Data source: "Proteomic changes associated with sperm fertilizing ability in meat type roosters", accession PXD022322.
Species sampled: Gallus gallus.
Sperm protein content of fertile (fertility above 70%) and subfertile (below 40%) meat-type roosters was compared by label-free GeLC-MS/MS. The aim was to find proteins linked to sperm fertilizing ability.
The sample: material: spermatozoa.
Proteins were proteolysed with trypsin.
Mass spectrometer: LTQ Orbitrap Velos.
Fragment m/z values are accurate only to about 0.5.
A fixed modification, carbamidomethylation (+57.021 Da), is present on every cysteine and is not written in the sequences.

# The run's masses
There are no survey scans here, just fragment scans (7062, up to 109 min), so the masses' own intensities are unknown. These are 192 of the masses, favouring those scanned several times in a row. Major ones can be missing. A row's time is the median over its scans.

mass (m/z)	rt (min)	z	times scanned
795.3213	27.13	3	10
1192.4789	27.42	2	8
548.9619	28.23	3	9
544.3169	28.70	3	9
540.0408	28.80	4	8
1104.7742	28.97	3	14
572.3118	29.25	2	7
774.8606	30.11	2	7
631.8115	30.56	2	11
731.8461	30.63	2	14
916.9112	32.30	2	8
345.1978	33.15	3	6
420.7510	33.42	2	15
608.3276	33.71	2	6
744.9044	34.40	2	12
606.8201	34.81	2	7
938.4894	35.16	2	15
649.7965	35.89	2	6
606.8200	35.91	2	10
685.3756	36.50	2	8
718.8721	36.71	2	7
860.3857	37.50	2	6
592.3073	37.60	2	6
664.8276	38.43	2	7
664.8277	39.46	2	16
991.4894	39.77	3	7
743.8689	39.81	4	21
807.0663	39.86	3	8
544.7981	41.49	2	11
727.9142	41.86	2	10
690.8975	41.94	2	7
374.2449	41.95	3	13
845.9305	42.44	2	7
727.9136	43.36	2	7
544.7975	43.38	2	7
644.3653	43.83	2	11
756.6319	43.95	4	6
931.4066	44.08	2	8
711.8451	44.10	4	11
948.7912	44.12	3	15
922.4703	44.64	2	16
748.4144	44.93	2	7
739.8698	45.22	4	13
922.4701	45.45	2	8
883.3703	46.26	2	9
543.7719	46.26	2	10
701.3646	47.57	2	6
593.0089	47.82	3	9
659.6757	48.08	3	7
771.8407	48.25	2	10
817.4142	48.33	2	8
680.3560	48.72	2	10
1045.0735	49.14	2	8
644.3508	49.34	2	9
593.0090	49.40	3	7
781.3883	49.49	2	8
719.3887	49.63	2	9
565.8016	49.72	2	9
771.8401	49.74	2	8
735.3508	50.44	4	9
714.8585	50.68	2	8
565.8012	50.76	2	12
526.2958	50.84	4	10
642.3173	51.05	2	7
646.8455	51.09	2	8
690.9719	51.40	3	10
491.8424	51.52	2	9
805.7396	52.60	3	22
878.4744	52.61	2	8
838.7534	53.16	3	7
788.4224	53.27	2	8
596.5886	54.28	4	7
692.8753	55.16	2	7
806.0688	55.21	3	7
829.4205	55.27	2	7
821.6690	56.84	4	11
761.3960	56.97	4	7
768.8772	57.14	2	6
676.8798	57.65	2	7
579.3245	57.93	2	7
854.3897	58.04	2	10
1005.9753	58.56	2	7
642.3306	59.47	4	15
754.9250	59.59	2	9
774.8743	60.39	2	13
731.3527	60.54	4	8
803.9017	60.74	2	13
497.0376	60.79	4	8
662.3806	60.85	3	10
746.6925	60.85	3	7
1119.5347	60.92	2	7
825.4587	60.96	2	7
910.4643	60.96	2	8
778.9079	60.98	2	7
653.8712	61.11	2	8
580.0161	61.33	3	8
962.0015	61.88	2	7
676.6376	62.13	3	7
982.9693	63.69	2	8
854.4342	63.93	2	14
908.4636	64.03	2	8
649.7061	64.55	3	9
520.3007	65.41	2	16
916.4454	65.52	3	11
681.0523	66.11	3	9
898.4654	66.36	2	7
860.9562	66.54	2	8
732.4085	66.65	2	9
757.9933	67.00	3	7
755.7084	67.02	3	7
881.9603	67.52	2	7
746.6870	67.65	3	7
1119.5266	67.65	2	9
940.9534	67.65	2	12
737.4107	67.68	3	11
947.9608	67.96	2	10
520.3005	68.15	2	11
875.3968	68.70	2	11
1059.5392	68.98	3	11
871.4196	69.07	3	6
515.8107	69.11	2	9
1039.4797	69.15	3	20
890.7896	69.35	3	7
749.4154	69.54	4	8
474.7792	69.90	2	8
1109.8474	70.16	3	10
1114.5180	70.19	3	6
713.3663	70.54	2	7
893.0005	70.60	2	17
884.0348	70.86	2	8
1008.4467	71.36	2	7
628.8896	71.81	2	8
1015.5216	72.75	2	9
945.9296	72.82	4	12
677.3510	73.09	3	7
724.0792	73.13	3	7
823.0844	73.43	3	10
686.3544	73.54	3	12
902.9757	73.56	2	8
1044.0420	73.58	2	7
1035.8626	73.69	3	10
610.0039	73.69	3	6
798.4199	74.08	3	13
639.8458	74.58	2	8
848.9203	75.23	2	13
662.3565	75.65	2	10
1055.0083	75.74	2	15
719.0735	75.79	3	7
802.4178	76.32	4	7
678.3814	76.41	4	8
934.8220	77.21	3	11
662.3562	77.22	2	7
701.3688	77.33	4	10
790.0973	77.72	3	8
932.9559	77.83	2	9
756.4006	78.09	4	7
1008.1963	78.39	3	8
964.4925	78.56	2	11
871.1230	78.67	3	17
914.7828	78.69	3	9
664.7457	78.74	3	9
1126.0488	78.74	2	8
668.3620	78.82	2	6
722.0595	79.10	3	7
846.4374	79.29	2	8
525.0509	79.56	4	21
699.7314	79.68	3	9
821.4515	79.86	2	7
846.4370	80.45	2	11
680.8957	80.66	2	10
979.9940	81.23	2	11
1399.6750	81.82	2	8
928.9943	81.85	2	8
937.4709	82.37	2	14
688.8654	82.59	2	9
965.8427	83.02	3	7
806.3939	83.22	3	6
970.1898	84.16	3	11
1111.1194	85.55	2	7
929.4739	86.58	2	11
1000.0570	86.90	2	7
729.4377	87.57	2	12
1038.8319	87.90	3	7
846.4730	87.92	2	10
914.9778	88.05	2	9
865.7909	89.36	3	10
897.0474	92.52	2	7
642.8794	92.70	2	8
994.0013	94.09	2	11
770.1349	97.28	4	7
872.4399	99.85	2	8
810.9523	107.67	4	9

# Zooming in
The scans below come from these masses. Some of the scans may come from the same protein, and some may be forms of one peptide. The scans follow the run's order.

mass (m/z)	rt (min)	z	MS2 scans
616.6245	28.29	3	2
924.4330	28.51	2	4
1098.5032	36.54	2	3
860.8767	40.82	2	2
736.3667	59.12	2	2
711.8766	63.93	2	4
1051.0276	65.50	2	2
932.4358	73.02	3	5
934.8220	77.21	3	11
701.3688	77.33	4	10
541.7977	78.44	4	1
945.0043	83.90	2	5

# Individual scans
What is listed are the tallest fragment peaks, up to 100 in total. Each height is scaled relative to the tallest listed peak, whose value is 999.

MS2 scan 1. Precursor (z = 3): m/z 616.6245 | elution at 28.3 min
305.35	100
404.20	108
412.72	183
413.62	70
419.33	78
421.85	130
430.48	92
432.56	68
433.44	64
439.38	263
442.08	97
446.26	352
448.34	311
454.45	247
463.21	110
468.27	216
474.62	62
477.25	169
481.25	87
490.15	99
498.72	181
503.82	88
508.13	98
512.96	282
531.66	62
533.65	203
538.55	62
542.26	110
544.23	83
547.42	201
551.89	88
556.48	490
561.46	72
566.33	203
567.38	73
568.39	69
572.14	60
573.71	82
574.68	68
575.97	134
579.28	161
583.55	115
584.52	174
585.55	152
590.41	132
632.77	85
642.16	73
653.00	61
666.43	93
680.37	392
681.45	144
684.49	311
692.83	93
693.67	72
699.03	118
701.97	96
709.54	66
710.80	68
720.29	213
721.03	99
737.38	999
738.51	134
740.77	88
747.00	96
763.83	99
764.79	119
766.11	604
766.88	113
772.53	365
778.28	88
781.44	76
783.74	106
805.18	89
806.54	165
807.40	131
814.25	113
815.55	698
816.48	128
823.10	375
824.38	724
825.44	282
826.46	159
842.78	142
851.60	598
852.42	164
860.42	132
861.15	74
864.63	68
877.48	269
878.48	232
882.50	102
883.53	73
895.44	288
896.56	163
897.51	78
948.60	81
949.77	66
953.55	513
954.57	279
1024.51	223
Ions assigned:
566.33 → y5
680.37 → y6 +N
737.38 → y7 +G
824.38 → y8 +S
895.44 → y9 +A
448.34 → y9++
701.97 → y14++
860.42 → y17++ +FAV
446.26 → b4
666.43 → b6 +YG
781.44 → b7 +D
882.50 → b8 +T
953.55 → b9 +A
477.25 → b9++
1024.51 → b10 +A
512.96 → b10++
556.48 → b11++ +S
699.03 → b14++ +GNN
772.53 → b15++ +M[Oxidation]
823.10 → b16++ +T
851.60 → b17++ +G
305.35 → b5++ or y3
567.38 → y5 M+1
681.45 → y6 M+1
738.51 → y7 M+1
825.44 → y8 M+1
883.53 → b8 M+1
896.56 → y9 M+1
954.57 → b9 M+1
Plausible peptides:
1. KFAVYGDTAASGNNM[Oxidation]TGK 0.99
Protein: Tubulin polymerization promoting protein family member 2 (TPPP2, A0A8V0YA00)

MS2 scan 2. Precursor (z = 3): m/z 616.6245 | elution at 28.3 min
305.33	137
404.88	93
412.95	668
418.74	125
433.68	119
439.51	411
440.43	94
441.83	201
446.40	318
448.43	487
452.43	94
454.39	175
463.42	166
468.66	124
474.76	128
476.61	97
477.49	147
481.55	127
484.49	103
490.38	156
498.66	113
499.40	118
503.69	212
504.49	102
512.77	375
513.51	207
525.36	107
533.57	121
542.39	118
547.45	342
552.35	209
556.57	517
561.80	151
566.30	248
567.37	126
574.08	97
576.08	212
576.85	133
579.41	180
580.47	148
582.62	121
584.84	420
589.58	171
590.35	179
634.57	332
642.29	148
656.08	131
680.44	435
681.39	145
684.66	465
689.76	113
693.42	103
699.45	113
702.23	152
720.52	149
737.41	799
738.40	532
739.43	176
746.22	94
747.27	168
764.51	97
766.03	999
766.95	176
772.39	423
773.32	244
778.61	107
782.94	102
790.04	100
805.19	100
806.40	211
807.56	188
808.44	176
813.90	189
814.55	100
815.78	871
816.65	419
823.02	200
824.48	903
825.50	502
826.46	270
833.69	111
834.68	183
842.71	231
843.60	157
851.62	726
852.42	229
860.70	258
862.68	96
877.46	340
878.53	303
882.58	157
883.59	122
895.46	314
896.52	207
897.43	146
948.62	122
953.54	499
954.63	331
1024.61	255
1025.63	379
Same precursor as scan 1 and at about the same time. Recurring here: that scan's b17++, y5, y6, y7, y8, y9, y9++ and y17++.
Ions assigned:
566.30 → y5
680.44 → y6 +N
737.41 → y7 +G
824.48 → y8 +S
412.95 → y8++
895.46 → y9 +A
448.43 → y9++
860.70 → y17++
446.40 → b4
882.58 → b8
441.83 → b8++
953.54 → b9 +A
477.49 → b9++
1024.61 → b10 +A
512.77 → b10++
556.57 → b11++ +S
584.84 → b12++ +G
772.39 → b15++ +NNM[Oxidation]
823.02 → b16++ +T
851.62 → b17++ +G
806.40 → y8-H2O
305.33 → y3 or b5++
681.39 → y6 M+1
825.50 → y8 M+1
896.52 → y9 M+1
954.63 → b9 M+1
Plausible peptides:
1. KFAVYGDTAASGNNM[Oxidation]TGK 0.99
Protein: Tubulin polymerization promoting protein family member 2 (TPPP2, A0A8V0YA00)

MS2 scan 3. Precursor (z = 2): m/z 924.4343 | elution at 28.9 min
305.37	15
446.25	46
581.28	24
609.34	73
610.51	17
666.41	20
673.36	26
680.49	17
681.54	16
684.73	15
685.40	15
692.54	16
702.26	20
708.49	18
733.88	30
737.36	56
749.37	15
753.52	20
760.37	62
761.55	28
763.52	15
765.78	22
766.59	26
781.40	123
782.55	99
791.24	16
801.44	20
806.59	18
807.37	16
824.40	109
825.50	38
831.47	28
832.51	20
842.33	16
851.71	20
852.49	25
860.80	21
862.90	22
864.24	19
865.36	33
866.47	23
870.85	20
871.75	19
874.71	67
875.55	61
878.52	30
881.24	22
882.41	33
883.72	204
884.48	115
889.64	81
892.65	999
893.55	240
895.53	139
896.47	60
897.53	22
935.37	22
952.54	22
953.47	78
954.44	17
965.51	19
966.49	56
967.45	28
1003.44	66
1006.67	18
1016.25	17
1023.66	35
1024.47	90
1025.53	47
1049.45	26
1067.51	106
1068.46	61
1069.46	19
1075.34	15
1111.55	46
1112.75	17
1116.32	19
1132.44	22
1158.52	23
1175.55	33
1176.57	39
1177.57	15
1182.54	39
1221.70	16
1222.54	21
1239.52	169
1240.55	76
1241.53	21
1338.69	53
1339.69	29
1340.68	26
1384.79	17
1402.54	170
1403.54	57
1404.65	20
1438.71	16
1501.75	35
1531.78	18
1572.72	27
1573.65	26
The same neutral mass as scan 1, at another charge. Shared peaks include scan 1's b6, b7, b8, b9, b10, y7, y8 and y9.
Ions assigned:
737.36 → y7
824.40 → y8 +S
895.53 → y9 +A
966.49 → y10 +A
1067.51 → y11 +T
1182.54 → y12 +D
1239.52 → y13 +G
1402.54 → y14 +Y
1501.75 → y15 +V
1572.72 → y16 +A
446.25 → b4
609.34 → b5 +Y
666.41 → b6 +G
781.40 → b7 +D
882.41 → b8 +T
953.47 → b9 +A
1024.47 → b10 +A
1111.55 → b11 +S
1049.45 → y11-H2O
1222.54 → y13-NH3
865.36 → b8-NH3
581.28 → a5
610.51 → b5 M+1
825.50 → y8 M+1
866.47 → b8-NH3 M+1
896.47 → y9 M+1
954.44 → b9 M+1
967.45 → y10 M+1
1025.53 → b10 M+1
1068.46 → y11 M+1
1240.55 → y13 M+1
1403.54 → y14 M+1
1573.65 → y16 M+1
Plausible peptides:
1. KFAVYGDTAASGNNM[Oxidation]TGK 0.99
Protein: Tubulin polymerization promoting protein family member 2 (TPPP2, A0A8V0YA00)

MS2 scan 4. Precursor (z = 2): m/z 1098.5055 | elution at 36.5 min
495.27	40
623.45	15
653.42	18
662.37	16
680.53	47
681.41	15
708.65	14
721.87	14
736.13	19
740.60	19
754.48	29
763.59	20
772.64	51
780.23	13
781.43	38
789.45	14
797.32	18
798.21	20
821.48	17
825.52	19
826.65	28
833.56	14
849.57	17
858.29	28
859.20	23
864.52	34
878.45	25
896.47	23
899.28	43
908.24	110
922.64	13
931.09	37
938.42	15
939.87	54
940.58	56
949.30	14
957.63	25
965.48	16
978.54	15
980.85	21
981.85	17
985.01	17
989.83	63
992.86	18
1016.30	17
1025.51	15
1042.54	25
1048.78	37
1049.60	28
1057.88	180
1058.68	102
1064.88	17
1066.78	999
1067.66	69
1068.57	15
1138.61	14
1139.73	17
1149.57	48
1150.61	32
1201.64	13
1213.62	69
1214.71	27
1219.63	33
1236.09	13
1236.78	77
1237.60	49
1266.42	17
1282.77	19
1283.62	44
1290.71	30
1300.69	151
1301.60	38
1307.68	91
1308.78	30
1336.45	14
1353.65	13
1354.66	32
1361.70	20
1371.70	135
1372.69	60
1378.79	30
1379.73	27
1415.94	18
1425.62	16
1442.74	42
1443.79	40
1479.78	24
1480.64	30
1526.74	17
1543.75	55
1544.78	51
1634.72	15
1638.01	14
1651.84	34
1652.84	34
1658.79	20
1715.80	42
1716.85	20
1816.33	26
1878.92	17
Ions assigned:
495.27 → y4
623.45 → y5 +K
680.53 → y6 +G
781.43 → y7 +T
1042.54 → y9 +NM[Oxidation]
1213.62 → y11 +GN
1300.69 → y12 +S
1371.70 → y13 +A
1442.74 → y14 +A
1543.75 → y15 +T
1658.79 → y16 +D
1715.80 → y17 +G
754.48 → b7
896.47 → b9 +AA
908.24 → b18++
1283.62 → y12-NH3
1354.66 → y13-NH3
878.45 → b9-H2O
681.41 → y6 M+1
1214.71 → y11 M+1
1301.60 → y12 M+1
1372.69 → y13 M+1
1443.79 → y14 M+1
1544.78 → y15 M+1
1716.85 → y17 M+1
Plausible peptides:
1. FAVYGDTAASGNNM[Oxidation]TGKNFSK 0.99
Protein: Tubulin polymerization promoting protein family member 2 (TPPP2, A0A8V0YA00)

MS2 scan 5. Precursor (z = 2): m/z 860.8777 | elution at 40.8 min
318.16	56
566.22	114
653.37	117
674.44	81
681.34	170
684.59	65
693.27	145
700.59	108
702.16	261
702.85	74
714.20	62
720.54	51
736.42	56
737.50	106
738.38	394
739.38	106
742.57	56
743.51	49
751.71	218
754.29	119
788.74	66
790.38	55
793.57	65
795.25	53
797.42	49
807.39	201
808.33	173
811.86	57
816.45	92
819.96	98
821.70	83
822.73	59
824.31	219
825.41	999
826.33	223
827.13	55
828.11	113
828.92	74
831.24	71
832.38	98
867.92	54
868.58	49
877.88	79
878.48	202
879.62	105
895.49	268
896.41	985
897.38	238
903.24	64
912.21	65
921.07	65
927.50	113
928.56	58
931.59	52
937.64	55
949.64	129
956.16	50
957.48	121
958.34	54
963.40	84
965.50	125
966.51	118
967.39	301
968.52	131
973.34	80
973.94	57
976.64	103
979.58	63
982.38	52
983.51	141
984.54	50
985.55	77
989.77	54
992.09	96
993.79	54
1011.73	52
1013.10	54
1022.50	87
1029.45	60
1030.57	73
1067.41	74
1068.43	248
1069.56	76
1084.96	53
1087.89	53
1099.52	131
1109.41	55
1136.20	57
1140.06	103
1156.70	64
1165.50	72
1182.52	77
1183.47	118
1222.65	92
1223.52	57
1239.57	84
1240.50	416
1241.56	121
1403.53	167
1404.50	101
Relative to scan 4, the neutral mass is about 475.26 Da lighter. Shared peaks include scan 4's b7. Shifted by that mass: scan 4's y11 to 738.38 (y7 here), y12 to 825.41 (y8 here), y13 to 896.41 (y9 here), y14 to 967.39 (y10 here), y15 to 1068.43 (y11 here).
Ions assigned:
566.22 → y5
681.34 → y6 +N[Deamidated]
738.38 → y7 +G
825.41 → y8 +S
896.41 → y9 +A
967.39 → y10 +A
1068.43 → y11 +T
1183.47 → y12 +D
1240.50 → y13 +G
1403.53 → y14 +Y
318.16 → b3 +FAV
653.37 → b6 +YGD
754.29 → b7 +T
983.51 → b10 +AAS
1165.50 → y12-H2O
736.42 → b7-H2O
965.50 → b10-H2O
1022.50 → b11-H2O
797.42 → a8
807.39 → b8-H2O or y8-H2O
878.48 → b9-H2O or y9-H2O
739.38 → y7 M+1
826.33 → y8 M+1
897.38 → y9 M+1
968.52 → y10 M+1
984.54 → b10 M+1
1069.56 → y11 M+1
1241.56 → y13 M+1
1404.50 → y14 M+1
Plausible peptides:
1. FAVYGDTAASGN[Deamidated]NM[Oxidation]TGK 0.70
2. FAVYGDTAASGNN[Deamidated]M[Oxidation]TGK 0.25
Protein: Tubulin polymerization promoting protein family member 2 (TPPP2, A0A8V0YA00)

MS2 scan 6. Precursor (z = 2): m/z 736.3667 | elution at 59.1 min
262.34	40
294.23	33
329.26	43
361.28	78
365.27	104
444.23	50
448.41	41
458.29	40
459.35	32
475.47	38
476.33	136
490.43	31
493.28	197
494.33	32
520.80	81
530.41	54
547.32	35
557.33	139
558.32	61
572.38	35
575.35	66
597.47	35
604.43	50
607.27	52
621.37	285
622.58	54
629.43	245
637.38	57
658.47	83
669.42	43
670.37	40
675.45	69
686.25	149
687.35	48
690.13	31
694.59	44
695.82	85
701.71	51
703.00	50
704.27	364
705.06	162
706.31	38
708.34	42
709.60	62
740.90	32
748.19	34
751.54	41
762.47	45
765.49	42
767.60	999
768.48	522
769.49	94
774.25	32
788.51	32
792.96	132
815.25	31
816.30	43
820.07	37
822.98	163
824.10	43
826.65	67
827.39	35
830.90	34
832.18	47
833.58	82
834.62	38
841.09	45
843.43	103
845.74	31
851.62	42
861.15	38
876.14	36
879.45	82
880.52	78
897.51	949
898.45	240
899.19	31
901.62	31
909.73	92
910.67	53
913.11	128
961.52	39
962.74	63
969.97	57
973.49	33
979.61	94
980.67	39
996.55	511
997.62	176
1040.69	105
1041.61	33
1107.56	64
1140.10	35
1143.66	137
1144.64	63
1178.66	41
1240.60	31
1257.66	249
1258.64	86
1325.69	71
Ions assigned:
294.23 → y2 +M[Oxidation]K
365.27 → y3 +A
493.28 → y4 +Q
621.37 → y5 +Q
768.48 → y6 +F
897.51 → y7 +E
996.55 → y8 +V
1143.66 → y9 +F
572.38 → y9++
1257.66 → y10 +N
629.43 → y10++
329.26 → b3 +TIN
476.33 → b4 +F
575.35 → b5 +V
704.27 → b6 +E
851.62 → b7 +F
979.61 → b8 +Q
1107.56 → b9 +Q
1178.66 → b10 +A
1325.69 → b11 +M[Oxidation]
604.43 → y5-NH3
879.45 → y7-H2O
1240.60 → y10-NH3
458.29 → b4-H2O
557.33 → b5-H2O
833.58 → b7-H2O
961.52 → b8-H2O
448.41 → a4
547.32 → a5
494.33 → y4 M+1
769.49 → y6 M+1
898.45 → y7 M+1
980.67 → b8 M+1
997.62 → y8 M+1
1144.64 → y9 M+1
1258.64 → y10 M+1
Plausible peptides:
1. TINFVEFQQAM[Oxidation]K 0.99
Protein: Tubulin polymerization promoting protein family member 2 (TPPP2, A0A8V0YA00)

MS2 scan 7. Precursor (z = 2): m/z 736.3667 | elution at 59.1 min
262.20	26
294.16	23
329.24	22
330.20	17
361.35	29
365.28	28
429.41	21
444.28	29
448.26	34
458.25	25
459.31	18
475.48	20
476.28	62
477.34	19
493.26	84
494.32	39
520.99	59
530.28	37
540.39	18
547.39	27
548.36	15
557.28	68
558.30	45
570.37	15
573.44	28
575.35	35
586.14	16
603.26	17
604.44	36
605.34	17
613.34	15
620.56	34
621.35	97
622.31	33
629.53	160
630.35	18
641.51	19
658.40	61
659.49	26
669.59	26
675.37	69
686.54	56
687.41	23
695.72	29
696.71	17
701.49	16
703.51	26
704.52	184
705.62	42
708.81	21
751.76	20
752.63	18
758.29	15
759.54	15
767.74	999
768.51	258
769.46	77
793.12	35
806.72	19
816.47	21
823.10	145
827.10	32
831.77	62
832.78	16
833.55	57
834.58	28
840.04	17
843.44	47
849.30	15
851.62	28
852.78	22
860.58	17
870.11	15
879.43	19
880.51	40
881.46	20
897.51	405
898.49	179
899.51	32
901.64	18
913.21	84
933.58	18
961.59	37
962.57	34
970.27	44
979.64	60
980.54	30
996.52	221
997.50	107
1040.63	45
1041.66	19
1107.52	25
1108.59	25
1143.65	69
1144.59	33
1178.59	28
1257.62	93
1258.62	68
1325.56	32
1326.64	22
The same precursor as scan 6 and at about the same time. The peaks in common include that scan's y3, y4, y5, y7, y8, y9, y10 and y10++.
Ions assigned:
294.16 → y2 +M[Oxidation]K
365.28 → y3 +A
493.26 → y4 +Q
621.35 → y5 +Q
897.51 → y7 +EF
996.52 → y8 +V
1143.65 → y9 +F
1257.62 → y10 +N
629.53 → y10++
329.24 → b3 +TIN
575.35 → b5 +FV
704.52 → b6 +E
851.62 → b7 +F
979.64 → b8 +Q
1107.52 → b9 +Q
1178.59 → b10 +A
604.44 → y5-NH3
880.51 → y7-NH3
458.25 → b4-H2O
557.28 → b5-H2O
833.55 → b7-H2O
961.59 → b8-H2O
448.26 → a4
547.39 → a5
605.34 → y5-NH3 M+1
622.31 → y5 M+1
705.62 → b6 M+1
881.46 → y7-NH3 M+1
898.49 → y7 M+1
980.54 → b8 M+1
997.50 → y8 M+1
1144.59 → y9 M+1
1258.62 → y10 M+1
Plausible peptides:
1. TINFVEFQQAM[Oxidation]K 0.99
Protein: Tubulin polymerization promoting protein family member 2 (TPPP2, A0A8V0YA00)

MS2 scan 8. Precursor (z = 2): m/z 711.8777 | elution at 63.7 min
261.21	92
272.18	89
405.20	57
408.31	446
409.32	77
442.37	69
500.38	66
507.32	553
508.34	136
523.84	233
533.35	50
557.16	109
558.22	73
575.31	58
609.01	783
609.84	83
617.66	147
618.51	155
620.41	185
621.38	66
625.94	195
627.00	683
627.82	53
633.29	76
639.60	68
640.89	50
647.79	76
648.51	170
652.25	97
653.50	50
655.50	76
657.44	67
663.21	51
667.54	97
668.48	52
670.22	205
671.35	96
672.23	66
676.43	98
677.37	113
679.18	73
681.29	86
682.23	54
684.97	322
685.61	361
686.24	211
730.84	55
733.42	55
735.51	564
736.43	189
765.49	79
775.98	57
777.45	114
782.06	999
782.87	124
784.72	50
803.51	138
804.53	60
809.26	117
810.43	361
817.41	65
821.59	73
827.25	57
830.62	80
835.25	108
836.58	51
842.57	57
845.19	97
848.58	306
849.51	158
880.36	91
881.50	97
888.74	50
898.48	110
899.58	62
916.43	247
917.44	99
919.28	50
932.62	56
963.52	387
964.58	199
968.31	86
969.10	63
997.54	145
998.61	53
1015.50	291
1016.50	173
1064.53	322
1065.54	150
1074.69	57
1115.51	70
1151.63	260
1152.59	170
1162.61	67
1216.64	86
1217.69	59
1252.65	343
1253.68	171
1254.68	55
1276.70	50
Ions assigned:
261.21 → y2 +NK
408.31 → y3 +F
507.32 → y4 +V
620.41 → y5 +I
735.51 → y6 +D
848.58 → y7 +I
963.52 → y8 +D
1064.53 → y9 +T
1151.63 → y10 +S
1252.65 → y11 +T
627.00 → y11++
676.43 → y12++ +V
272.18 → b3 +AVT
575.31 → b6 +STD
803.51 → b8 +ID
916.43 → b9 +I
1015.50 → b10 +V
1162.61 → b11 +F
1276.70 → b12 +N
442.37 → b5-H2O
557.16 → b6-H2O
670.22 → b7-H2O
898.48 → b9-H2O
997.54 → b10-H2O
409.32 → y3 M+1
508.34 → y4 M+1
621.38 → y5 M+1
671.35 → b7-H2O M+1
736.43 → y6 M+1
804.53 → b8 M+1
849.51 → y7 M+1
899.58 → b9-H2O M+1
917.44 → b9 M+1
964.58 → y8 M+1
998.61 → b10-H2O M+1
1016.50 → b10 M+1
1065.54 → y9 M+1
1152.59 → y10 M+1
1253.68 → y11 M+1
Plausible peptides:
1. AVTSTDIDIVFNK 0.99
Protein: Tubulin polymerization promoting protein family member 2 (TPPP2, A0A8V0YA00)

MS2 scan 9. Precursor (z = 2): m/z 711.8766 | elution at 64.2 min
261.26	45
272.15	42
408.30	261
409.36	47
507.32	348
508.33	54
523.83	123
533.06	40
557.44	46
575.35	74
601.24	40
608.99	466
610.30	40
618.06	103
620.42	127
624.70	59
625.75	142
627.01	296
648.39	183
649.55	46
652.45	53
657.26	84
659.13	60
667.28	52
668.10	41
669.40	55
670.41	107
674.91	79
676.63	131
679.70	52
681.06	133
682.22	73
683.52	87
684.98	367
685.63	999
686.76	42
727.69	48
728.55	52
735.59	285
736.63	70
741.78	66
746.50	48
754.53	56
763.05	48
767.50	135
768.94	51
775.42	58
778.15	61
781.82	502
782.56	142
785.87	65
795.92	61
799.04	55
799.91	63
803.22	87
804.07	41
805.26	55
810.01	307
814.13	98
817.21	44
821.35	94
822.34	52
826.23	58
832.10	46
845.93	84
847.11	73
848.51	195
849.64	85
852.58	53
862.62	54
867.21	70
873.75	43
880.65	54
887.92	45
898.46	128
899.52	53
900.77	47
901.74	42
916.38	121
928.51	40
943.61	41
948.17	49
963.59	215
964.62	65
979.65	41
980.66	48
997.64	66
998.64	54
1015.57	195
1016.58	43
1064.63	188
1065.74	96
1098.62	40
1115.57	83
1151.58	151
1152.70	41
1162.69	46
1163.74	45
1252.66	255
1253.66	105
The same precursor as scan 8. The peaks in common include that scan's y5, y7, y8, y9, y10, y11, y11++ and y12++.
Ions assigned:
261.26 → y2 +NK
408.30 → y3 +F
507.32 → y4 +V
620.42 → y5 +I
848.51 → y7 +ID
963.59 → y8 +D
1064.63 → y9 +T
1151.58 → y10 +S
1252.66 → y11 +T
627.01 → y11++
676.63 → y12++ +V
272.15 → b3 +AVT
575.35 → b6 +STD
916.38 → b9 +IDI
1015.57 → b10 +V
1162.69 → b11 +F
523.83 → y9-H2O++
670.41 → b7-H2O
898.46 → b9-H2O
997.64 → b10-H2O
775.42 → a8
409.36 → y3 M+1
508.33 → y4 M+1
849.64 → y7 M+1
899.52 → b9-H2O M+1
964.62 → y8 M+1
998.64 → b10-H2O M+1
1016.58 → b10 M+1
1065.74 → y9 M+1
1152.70 → y10 M+1
1253.66 → y11 M+1
Plausible peptides:
1. AVTSTDIDIVFNK 0.99
Protein: Tubulin polymerization promoting protein family member 2 (TPPP2, A0A8V0YA00)

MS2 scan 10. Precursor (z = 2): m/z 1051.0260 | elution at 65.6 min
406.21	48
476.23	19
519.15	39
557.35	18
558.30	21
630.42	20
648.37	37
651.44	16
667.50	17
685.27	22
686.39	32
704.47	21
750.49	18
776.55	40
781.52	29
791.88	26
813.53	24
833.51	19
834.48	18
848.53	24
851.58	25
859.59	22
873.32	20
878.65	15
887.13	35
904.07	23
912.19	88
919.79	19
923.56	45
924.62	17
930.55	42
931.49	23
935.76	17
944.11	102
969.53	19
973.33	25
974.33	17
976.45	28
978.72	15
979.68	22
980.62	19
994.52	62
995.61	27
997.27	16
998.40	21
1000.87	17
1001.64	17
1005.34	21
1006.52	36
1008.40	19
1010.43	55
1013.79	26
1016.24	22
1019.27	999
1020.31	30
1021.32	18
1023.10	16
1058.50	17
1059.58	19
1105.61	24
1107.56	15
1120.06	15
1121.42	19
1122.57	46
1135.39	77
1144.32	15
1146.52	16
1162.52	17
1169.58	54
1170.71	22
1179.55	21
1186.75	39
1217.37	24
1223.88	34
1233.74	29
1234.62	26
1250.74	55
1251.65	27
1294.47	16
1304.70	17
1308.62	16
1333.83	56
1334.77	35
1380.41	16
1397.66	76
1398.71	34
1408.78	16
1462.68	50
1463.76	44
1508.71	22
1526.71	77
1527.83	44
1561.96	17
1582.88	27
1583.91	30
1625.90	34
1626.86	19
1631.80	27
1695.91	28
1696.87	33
Compared with scan 6, this peptide measures about 629.32 Da heavier. Recurring here: that scan's b6, b7 and b9. Shifted by that mass: that scan's y2 to 923.56 (y7 here), y3 to 994.52 (y8 here), y4 to 1122.57 (y9 here), y5 to 1250.74 (y10 here), y6 to 1397.66 (y11 here).
Ions assigned:
406.21 → y3 +CVK
648.37 → y5 +EI
776.55 → y6 +K
923.56 → y7 +M[Oxidation]
994.52 → y8 +A
1122.57 → y9 +Q
1250.74 → y10 +Q
1397.66 → y11 +F
1526.71 → y12 +E
1625.90 → y13 +V
813.53 → y13++
887.13 → y14++ +F
944.11 → y15++ +N
704.47 → b6
851.58 → b7 +F
1107.56 → b9 +QQ
1582.88 → b13
1695.91 → b14 +I
976.45 → y8-H2O
1105.61 → y9-NH3
1508.71 → y12-H2O
558.30 → b5-NH3
686.39 → b6-H2O
924.62 → y7 M+1
995.61 → y8 M+1
1251.65 → y10 M+1
1398.71 → y11 M+1
1527.83 → y12 M+1
1583.91 → b13 M+1
1626.86 → y13 M+1
1696.87 → b14 M+1
Plausible peptides:
1. TINFVEFQQAM[Oxidation]KEICVK 0.99
Protein: Tubulin polymerization promoting protein family member 2 (TPPP2, A0A8V0YA00)

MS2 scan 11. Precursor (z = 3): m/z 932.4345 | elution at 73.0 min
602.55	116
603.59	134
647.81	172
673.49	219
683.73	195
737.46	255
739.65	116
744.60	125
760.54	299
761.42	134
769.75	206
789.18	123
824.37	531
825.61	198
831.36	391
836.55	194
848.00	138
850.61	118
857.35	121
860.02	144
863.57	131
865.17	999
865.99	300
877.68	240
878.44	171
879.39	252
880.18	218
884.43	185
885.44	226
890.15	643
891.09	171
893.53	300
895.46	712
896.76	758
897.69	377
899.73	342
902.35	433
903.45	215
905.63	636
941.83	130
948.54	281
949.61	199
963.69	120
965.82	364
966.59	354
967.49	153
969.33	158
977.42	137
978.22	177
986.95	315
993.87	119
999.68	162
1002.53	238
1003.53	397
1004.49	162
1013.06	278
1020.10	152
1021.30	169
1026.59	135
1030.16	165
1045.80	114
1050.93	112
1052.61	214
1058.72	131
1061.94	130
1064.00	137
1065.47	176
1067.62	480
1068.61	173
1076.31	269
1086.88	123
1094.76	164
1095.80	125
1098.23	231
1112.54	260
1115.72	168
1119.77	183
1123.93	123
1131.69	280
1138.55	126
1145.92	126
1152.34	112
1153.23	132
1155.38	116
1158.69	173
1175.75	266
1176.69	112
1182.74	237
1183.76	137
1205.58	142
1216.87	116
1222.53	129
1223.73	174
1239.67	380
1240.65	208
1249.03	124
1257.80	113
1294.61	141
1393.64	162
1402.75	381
Relative to scan 3, the neutral mass is about 947.43 Da heavier. The peaks in common include that scan's y7, y8, y9, y11, y13 and y14.
Ions assigned:
737.46 → y7
824.37 → y8 +S
895.46 → y9 +A
1067.62 → y11 +TA
1239.67 → y13 +GD
1402.75 → y14 +Y
1076.31 → y20++
1119.77 → y21++ +S
1223.73 → b10
986.95 → b18++
1030.16 → b19++ +S
1115.72 → b21++ +GN
831.36 → b23+++ +NM[Oxidation]
865.17 → b15++ or b24+++
948.54 → b8 or y10-H2O
1058.72 → b20++ or b9-H2O
1068.61 → y11 M+1
1240.65 → y13 M+1
Plausible peptides:
1. [Acetyl]-SGLEESFRKFAVYGDTAASGNNM[Oxidation]TGK 0.99
Protein: Tubulin polymerization promoting protein family member 2 (TPPP2, A0A8V0YA00)

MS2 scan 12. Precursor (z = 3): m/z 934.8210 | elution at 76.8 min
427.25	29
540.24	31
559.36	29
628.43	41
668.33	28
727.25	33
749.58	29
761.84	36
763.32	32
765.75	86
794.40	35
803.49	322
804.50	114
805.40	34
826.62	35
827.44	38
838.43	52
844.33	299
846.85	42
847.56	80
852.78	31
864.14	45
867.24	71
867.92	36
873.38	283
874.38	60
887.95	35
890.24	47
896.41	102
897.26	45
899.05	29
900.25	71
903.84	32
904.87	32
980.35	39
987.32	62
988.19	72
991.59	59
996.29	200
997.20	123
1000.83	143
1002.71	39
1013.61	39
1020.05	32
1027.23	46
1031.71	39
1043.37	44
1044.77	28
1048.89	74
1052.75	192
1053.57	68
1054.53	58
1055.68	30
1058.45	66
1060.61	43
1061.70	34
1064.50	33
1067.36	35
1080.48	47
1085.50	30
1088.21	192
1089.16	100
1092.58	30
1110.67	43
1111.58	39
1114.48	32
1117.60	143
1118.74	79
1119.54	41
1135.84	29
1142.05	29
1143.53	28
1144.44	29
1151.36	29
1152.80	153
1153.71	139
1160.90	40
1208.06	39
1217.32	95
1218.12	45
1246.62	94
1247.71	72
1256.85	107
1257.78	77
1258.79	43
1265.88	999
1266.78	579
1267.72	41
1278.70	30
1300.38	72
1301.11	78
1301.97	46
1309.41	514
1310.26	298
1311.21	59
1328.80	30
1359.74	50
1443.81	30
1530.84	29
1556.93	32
Ions assigned:
803.49 → y8
1060.61 → y10 +KE
1117.60 → y11 +G
1246.62 → y12 +E
1359.74 → y13 +I
765.75 → y15++ +GL
896.41 → y17++ +VY
996.29 → y19++ +QA
1052.75 → y20++ +L
1088.21 → y21++ +A
1152.80 → y22++ +E
1217.32 → y23++ +E
1265.88 → y24++ +P
844.33 → y24+++
1309.41 → y25++ +S
873.38 → y25+++
628.43 → b6
1110.67 → b11
1443.81 → b14 +YGL
1556.93 → b15 +I
1000.83 → b19++
1256.85 → y24-H2O++
804.50 → y8 M+1
1061.70 → y10 M+1
1118.74 → y11 M+1
1247.71 → y12 M+1
Plausible peptides:
1. GKSPEEALQAVYGLIEGKEPSNVGTTK 0.99
Protein: Tubulin polymerization promoting protein family member 2 (TPPP2, A0A8V0YA00)

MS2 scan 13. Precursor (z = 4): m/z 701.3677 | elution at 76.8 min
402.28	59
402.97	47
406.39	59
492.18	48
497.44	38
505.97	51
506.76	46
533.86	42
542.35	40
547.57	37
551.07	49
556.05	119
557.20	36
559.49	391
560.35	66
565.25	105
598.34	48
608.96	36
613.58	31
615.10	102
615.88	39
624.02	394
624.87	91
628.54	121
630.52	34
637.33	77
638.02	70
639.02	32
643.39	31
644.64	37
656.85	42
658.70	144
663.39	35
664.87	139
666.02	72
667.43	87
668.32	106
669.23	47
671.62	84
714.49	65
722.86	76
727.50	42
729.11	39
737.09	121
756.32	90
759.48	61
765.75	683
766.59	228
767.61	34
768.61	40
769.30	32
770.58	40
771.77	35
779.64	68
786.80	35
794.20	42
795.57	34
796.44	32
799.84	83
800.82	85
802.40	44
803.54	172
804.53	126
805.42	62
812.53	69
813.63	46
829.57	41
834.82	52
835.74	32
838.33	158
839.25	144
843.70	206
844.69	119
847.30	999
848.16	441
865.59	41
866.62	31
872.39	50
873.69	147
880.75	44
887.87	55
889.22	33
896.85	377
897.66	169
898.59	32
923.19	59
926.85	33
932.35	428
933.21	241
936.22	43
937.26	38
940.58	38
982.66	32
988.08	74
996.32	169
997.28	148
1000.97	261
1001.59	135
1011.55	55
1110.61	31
The same neutral mass as scan 12, in a different charge state and at about the same time. Recurring here: scan 12's b11, b19++, y8, y15++, y17++ and y19++.
Ions assigned:
406.39 → y4
803.54 → y8
559.49 → y11++ +GKE
624.02 → y12++ +E
737.09 → y14++ +LI
765.75 → y15++ +G
847.30 → y16++ +Y
565.25 → y16+++
896.85 → y17++ +V
996.32 → y19++ +QA
812.53 → b8
940.58 → b9 +Q
1011.55 → b10 +A
1110.61 → b11 +V
556.05 → b11++
843.70 → b16++
1000.97 → b19++ +GKE
628.54 → b6 or b12-H2O++
932.35 → y18++ or y9
813.63 → b8 M+1
Plausible peptides:
1. GKSPEEALQAVYGLIEGKEPSNVGTTK 0.99
Protein: Tubulin polymerization promoting protein family member 2 (TPPP2, A0A8V0YA00)

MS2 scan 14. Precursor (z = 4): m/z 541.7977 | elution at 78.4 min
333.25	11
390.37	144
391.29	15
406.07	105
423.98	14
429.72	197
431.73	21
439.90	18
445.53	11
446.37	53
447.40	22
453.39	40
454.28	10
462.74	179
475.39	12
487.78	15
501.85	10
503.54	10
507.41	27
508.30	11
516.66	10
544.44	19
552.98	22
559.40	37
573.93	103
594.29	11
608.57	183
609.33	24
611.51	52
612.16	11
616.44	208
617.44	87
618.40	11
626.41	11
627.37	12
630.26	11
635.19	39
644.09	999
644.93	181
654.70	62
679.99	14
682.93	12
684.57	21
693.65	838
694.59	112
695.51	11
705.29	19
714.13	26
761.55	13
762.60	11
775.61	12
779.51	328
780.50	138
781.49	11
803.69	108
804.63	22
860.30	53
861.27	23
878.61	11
Ions assigned:
446.37 → y4
559.40 → y5 +L
616.44 → y6 +G
779.51 → y7 +Y
390.37 → y7++
608.57 → b11++
406.07 → b11+++
644.09 → b12++ +A
429.72 → b12+++
693.65 → b13++ +V
462.74 → b13+++
803.69 → b15++ +YG
860.30 → b16++ +L
573.93 → b16+++
684.57 → b13-H2O++
617.44 → y6 M+1
780.50 → y7 M+1
Plausible peptides:
1. FKGKSPEEALQAVYGLIEGK 0.99
Protein: Tubulin polymerization promoting protein family member 2 (TPPP2, A0A8V0YA00)

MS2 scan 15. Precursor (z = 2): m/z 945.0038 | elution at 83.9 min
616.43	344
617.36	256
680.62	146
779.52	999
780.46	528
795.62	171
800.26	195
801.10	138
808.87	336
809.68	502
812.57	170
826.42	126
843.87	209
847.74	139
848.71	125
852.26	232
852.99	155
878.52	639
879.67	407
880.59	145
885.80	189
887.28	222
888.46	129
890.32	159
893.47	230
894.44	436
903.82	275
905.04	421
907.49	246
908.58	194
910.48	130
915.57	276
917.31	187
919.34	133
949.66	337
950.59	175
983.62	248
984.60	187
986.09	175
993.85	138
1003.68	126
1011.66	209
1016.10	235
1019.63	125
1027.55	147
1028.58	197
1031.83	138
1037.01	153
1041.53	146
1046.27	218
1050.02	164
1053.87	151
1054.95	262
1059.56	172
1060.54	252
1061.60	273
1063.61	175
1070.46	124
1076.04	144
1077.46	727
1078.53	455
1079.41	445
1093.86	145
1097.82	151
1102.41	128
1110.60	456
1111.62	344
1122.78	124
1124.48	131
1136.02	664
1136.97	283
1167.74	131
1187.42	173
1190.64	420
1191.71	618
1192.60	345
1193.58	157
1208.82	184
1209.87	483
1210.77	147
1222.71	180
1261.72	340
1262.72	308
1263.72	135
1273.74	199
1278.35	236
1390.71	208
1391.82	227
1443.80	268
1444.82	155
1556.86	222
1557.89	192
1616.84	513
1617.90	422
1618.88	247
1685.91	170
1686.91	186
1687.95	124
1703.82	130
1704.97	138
Against scan 12, the neutral mass is about 913.45 Da lighter. Shared peaks include that scan's b11, b14 and b15. Moved by the same mass, divided by the ion's charge: that scan's y24++ to 808.87 (y15++ here).
Ions assigned:
616.43 → y6
779.52 → y7 +Y
878.52 → y8 +V
949.66 → y9 +A
1077.46 → y10 +Q
1190.64 → y11 +L
1261.72 → y12 +A
1390.71 → y13 +E
1616.84 → y15 +PE
808.87 → y15++
1703.82 → y16 +S
812.57 → b8
1011.66 → b10 +QA
1110.60 → b11 +V
1273.74 → b12 +Y
1443.80 → b14 +GL
1556.86 → b15 +I
1685.91 → b16 +E
1059.56 → y10-H2O
1060.54 → y10-NH3
780.46 → y7 M+1
879.67 → y8 M+1
950.59 → y9 M+1
1078.53 → y10 M+1
1111.62 → b11 M+1
1262.72 → y12 M+1
1391.82 → y13 M+1
1444.82 → b14 M+1
1557.89 → b15 M+1
1617.90 → y15 M+1
1704.97 → y16 M+1
Plausible peptides:
1. GKSPEEALQAVYGLIEGK 0.99
Protein: Tubulin polymerization promoting protein family member 2 (TPPP2, A0A8V0YA00)

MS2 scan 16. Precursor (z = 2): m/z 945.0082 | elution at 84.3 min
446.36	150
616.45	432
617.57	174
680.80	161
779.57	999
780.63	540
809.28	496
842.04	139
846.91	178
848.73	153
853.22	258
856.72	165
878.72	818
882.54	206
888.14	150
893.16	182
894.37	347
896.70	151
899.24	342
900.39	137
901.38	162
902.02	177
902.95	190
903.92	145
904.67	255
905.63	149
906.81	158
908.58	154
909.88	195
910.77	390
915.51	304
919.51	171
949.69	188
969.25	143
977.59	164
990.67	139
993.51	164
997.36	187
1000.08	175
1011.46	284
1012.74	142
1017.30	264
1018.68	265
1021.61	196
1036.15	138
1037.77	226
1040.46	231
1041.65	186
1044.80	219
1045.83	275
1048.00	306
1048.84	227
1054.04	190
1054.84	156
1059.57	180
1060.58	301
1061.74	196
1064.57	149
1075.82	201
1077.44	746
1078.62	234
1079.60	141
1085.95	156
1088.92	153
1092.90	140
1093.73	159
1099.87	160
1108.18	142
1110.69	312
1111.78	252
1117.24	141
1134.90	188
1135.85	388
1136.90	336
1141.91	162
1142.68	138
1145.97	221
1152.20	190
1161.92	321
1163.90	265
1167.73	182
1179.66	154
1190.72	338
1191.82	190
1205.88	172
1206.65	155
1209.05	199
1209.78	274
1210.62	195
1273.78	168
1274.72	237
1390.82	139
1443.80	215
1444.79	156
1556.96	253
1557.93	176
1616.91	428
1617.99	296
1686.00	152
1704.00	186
The same precursor as scan 15 and at about the same time. Recurring here: that scan's y8, y9, y10, y11, y13, y15, y15++ and y16.
Ions assigned:
446.36 → y4
616.45 → y6 +GL
779.57 → y7 +Y
878.72 → y8 +V
949.69 → y9 +A
1077.44 → y10 +Q
1190.72 → y11 +L
1390.82 → y13 +EA
1616.91 → y15 +PE
809.28 → y15++
1704.00 → y16 +S
1011.46 → b10
1110.69 → b11 +V
1273.78 → b12 +Y
1443.80 → b14 +GL
1556.96 → b15 +I
1686.00 → b16 +E
993.51 → b10-H2O
617.57 → y6 M+1
780.63 → y7 M+1
1078.62 → y10 M+1
1111.78 → b11 M+1
1191.82 → y11 M+1
1444.79 → b14 M+1
1557.93 → b15 M+1
1617.99 → y15 M+1
Plausible peptides:
1. GKSPEEALQAVYGLIEGK 0.99
Protein: Tubulin polymerization promoting protein family member 2 (TPPP2, A0A8V0YA00)

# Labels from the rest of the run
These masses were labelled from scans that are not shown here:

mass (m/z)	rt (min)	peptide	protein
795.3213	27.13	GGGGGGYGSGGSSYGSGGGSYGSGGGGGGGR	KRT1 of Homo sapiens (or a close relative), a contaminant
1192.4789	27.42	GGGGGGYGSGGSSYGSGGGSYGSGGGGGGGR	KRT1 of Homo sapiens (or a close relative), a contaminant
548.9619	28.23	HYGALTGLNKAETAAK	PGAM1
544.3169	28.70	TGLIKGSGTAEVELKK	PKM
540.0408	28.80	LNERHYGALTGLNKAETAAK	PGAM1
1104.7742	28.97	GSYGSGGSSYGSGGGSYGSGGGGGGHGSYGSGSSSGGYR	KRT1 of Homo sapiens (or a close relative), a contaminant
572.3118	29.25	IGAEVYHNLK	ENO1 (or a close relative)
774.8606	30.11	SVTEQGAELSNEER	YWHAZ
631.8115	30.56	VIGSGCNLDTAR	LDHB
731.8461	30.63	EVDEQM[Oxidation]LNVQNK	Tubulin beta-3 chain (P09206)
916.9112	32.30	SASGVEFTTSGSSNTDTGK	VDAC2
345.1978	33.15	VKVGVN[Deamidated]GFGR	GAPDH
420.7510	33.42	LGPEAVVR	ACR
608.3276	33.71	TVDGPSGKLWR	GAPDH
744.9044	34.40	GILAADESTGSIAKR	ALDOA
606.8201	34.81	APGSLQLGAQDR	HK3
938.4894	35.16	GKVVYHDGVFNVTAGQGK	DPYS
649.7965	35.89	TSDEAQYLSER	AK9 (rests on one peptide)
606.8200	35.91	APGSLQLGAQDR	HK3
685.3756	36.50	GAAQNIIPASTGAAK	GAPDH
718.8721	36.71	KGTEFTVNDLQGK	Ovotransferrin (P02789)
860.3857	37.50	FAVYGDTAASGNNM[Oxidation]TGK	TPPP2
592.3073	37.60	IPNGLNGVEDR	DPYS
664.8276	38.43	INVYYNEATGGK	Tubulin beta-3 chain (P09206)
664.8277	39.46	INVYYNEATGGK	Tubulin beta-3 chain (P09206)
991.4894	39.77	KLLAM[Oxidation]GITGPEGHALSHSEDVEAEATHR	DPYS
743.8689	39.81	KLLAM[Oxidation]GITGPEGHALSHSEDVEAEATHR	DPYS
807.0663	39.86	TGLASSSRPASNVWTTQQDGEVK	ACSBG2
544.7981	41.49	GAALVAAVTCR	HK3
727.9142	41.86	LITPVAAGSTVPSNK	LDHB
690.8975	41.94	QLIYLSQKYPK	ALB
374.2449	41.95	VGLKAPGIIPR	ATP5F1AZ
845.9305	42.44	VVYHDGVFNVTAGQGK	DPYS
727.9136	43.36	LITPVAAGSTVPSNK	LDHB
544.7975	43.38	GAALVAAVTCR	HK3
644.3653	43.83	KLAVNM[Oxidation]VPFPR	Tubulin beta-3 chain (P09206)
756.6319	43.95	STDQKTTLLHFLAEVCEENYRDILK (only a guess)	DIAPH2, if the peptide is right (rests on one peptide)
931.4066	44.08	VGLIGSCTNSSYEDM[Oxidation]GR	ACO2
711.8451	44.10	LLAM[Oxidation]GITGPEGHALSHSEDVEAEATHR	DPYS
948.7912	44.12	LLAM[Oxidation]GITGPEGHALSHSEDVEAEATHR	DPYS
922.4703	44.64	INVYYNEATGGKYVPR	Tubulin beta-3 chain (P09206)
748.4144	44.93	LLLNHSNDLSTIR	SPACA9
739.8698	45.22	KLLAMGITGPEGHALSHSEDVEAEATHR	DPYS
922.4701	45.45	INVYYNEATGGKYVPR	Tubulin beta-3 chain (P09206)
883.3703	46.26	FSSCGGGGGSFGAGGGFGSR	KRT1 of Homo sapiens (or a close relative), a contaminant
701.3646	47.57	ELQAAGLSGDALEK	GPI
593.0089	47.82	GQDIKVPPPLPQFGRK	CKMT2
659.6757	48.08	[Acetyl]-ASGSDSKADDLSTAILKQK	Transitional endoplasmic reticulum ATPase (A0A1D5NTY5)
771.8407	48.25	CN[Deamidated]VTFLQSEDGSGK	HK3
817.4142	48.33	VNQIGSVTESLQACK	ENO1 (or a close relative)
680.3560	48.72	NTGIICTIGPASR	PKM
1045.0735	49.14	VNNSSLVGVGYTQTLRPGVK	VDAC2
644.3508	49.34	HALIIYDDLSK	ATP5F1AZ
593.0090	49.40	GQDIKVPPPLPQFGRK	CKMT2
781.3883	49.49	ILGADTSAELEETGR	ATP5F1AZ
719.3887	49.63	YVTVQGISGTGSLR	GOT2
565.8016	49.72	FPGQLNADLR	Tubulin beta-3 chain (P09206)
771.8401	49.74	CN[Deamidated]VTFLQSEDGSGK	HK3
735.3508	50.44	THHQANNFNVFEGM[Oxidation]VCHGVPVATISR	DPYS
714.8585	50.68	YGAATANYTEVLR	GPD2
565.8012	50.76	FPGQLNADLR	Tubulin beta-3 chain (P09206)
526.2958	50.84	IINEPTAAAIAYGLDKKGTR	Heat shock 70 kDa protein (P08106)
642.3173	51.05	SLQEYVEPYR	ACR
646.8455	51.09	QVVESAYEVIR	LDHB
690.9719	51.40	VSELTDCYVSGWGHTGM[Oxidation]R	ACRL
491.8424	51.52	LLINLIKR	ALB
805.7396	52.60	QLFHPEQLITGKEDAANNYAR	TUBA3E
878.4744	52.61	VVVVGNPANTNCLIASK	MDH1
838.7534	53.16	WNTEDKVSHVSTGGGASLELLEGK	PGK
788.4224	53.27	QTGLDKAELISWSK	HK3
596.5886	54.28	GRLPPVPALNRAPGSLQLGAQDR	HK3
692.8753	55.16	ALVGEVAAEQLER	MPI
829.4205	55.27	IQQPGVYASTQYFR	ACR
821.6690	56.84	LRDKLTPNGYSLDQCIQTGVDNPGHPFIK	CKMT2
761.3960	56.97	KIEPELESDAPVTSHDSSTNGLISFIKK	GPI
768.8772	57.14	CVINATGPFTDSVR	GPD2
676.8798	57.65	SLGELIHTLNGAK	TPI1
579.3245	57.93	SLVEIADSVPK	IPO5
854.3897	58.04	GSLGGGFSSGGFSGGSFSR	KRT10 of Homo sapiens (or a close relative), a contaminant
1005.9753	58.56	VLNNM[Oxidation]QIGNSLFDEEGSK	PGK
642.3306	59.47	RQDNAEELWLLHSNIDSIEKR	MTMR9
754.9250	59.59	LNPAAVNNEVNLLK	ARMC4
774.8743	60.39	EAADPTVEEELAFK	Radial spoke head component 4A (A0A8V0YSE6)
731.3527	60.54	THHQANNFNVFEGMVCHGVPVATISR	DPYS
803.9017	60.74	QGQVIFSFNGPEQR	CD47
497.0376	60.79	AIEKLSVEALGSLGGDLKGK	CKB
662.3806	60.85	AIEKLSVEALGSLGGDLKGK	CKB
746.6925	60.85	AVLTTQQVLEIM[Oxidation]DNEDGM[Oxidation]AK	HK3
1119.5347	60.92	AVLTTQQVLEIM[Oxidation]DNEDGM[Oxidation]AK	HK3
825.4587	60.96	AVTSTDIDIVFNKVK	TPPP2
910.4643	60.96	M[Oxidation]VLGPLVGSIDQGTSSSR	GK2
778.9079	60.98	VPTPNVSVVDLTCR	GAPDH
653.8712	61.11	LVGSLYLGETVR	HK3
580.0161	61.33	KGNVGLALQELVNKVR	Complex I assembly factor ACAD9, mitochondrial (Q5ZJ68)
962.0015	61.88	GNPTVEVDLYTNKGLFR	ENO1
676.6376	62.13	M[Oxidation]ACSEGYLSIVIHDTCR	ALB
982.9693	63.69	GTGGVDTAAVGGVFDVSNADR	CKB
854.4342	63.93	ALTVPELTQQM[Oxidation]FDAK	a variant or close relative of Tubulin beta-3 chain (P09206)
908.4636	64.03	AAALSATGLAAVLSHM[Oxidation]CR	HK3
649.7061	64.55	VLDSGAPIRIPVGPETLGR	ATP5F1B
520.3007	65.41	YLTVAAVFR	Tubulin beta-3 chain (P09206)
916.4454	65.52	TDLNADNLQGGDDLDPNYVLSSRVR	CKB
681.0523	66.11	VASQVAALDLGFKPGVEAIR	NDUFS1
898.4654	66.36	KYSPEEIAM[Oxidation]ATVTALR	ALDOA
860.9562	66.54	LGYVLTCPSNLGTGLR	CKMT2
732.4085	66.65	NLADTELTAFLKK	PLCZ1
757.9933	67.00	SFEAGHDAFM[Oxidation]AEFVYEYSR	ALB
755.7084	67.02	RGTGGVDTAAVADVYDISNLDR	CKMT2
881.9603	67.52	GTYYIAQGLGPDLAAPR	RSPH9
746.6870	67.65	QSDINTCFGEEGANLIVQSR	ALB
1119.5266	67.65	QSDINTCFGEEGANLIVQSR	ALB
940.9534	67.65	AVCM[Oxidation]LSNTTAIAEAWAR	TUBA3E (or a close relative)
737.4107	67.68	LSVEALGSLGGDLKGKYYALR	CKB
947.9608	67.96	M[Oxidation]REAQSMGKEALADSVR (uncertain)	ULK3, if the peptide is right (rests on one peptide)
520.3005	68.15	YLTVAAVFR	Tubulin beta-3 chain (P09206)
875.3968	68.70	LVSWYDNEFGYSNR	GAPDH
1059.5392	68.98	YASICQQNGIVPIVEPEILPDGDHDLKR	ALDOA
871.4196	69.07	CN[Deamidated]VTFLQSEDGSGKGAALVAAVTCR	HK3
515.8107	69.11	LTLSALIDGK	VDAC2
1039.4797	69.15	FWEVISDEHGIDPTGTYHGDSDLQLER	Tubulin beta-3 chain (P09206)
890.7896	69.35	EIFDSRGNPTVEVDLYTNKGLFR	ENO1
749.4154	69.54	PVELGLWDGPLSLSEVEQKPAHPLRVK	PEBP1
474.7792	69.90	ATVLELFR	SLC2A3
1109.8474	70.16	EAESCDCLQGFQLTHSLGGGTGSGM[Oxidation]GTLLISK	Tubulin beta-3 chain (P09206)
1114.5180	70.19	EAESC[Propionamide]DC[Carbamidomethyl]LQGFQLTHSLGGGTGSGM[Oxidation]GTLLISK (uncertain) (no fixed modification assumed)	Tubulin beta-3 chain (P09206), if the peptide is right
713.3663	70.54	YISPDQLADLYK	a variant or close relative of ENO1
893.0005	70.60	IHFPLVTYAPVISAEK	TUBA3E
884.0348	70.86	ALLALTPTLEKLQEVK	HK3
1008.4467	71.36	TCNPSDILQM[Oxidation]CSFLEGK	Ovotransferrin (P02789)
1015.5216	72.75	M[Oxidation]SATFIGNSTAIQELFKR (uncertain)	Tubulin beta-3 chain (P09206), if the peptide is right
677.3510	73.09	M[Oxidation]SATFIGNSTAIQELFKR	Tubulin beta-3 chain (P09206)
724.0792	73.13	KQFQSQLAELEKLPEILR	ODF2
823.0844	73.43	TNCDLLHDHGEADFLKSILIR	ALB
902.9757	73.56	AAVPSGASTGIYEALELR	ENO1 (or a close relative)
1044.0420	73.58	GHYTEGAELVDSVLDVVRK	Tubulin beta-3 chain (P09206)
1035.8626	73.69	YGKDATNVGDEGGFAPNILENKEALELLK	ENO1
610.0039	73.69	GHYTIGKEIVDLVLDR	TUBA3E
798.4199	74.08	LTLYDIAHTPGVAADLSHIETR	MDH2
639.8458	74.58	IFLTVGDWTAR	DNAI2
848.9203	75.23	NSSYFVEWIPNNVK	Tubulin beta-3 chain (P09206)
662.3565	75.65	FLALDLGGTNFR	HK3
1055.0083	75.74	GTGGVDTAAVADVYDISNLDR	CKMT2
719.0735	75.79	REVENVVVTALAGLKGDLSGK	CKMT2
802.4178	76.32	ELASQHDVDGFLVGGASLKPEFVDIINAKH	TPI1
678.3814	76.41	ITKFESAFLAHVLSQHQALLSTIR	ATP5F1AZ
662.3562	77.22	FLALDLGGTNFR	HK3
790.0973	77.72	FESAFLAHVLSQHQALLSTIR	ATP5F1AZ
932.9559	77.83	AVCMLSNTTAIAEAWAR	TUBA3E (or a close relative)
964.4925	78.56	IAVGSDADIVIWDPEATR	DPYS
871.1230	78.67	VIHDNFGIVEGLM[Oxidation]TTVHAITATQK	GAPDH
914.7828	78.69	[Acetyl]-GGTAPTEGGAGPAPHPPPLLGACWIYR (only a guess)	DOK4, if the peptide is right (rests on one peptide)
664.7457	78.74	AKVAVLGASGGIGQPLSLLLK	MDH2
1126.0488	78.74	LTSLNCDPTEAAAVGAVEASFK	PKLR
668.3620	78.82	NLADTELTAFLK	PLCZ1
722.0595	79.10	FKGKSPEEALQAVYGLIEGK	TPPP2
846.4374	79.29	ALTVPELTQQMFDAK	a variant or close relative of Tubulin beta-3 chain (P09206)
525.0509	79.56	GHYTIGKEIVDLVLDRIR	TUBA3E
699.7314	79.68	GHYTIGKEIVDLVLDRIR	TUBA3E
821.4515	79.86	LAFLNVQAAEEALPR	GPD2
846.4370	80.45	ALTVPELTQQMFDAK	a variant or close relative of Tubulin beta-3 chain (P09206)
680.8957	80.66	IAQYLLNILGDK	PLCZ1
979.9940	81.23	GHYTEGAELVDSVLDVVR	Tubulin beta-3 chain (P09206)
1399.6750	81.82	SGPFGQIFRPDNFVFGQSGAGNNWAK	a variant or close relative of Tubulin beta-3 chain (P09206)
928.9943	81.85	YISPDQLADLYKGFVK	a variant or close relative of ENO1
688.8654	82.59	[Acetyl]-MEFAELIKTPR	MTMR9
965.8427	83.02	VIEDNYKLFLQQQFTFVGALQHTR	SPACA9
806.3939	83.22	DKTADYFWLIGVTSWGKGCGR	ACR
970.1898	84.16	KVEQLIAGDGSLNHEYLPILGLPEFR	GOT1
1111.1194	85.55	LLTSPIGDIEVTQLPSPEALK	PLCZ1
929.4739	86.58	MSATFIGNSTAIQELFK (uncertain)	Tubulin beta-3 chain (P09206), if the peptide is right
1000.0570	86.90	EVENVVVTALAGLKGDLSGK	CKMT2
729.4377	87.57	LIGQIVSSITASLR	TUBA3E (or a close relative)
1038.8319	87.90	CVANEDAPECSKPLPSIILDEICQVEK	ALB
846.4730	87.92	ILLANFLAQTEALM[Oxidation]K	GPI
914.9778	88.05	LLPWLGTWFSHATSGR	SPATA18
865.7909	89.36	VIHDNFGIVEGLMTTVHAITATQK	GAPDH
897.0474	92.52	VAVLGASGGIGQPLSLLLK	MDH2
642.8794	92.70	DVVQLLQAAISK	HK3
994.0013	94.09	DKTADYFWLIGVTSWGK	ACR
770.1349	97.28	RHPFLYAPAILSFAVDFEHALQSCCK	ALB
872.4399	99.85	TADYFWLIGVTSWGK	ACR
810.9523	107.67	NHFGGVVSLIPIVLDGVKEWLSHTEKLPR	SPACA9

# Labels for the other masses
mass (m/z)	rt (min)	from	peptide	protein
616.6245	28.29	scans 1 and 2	KFAVYGDTAASGNNM[Oxidation]TGK	TPPP2
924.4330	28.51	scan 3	KFAVYGDTAASGNNM[Oxidation]TGK	TPPP2
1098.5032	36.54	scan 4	FAVYGDTAASGNNM[Oxidation]TGKNFSK	TPPP2
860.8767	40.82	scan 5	FAVYGDTAASGN[Deamidated]NM[Oxidation]TGK (site uncertain)	TPPP2
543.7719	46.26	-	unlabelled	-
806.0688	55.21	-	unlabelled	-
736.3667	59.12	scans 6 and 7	TINFVEFQQAM[Oxidation]K	TPPP2
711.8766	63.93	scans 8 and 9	AVTSTDIDIVFNK	TPPP2
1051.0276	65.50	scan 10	TINFVEFQQAM[Oxidation]KEICVK	TPPP2
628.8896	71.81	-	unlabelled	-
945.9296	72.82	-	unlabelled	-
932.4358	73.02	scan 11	[Acetyl]-SGLEESFRKFAVYGDTAASGNNM[Oxidation]TGK	TPPP2
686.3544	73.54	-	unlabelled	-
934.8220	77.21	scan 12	GKSPEEALQAVYGLIEGKEPSNVGTTK	TPPP2
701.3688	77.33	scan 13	GKSPEEALQAVYGLIEGKEPSNVGTTK	TPPP2
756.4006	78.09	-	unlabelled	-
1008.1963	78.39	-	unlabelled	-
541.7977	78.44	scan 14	FKGKSPEEALQAVYGLIEGK	TPPP2
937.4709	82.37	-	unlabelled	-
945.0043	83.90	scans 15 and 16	GKSPEEALQAVYGLIEGK	TPPP2

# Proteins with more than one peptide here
- Scans 1, 2, 3, 4, 5, 6, 7, 8, 9, 10, 11, 12, 13, 14, 15 and 16: 10 peptides of Tubulin polymerization promoting protein family member 2 (TPPP2, A0A8V0YA00). These scans cover residues 2-31, 43-55, 63-79 and 81-109 of its 168 residues.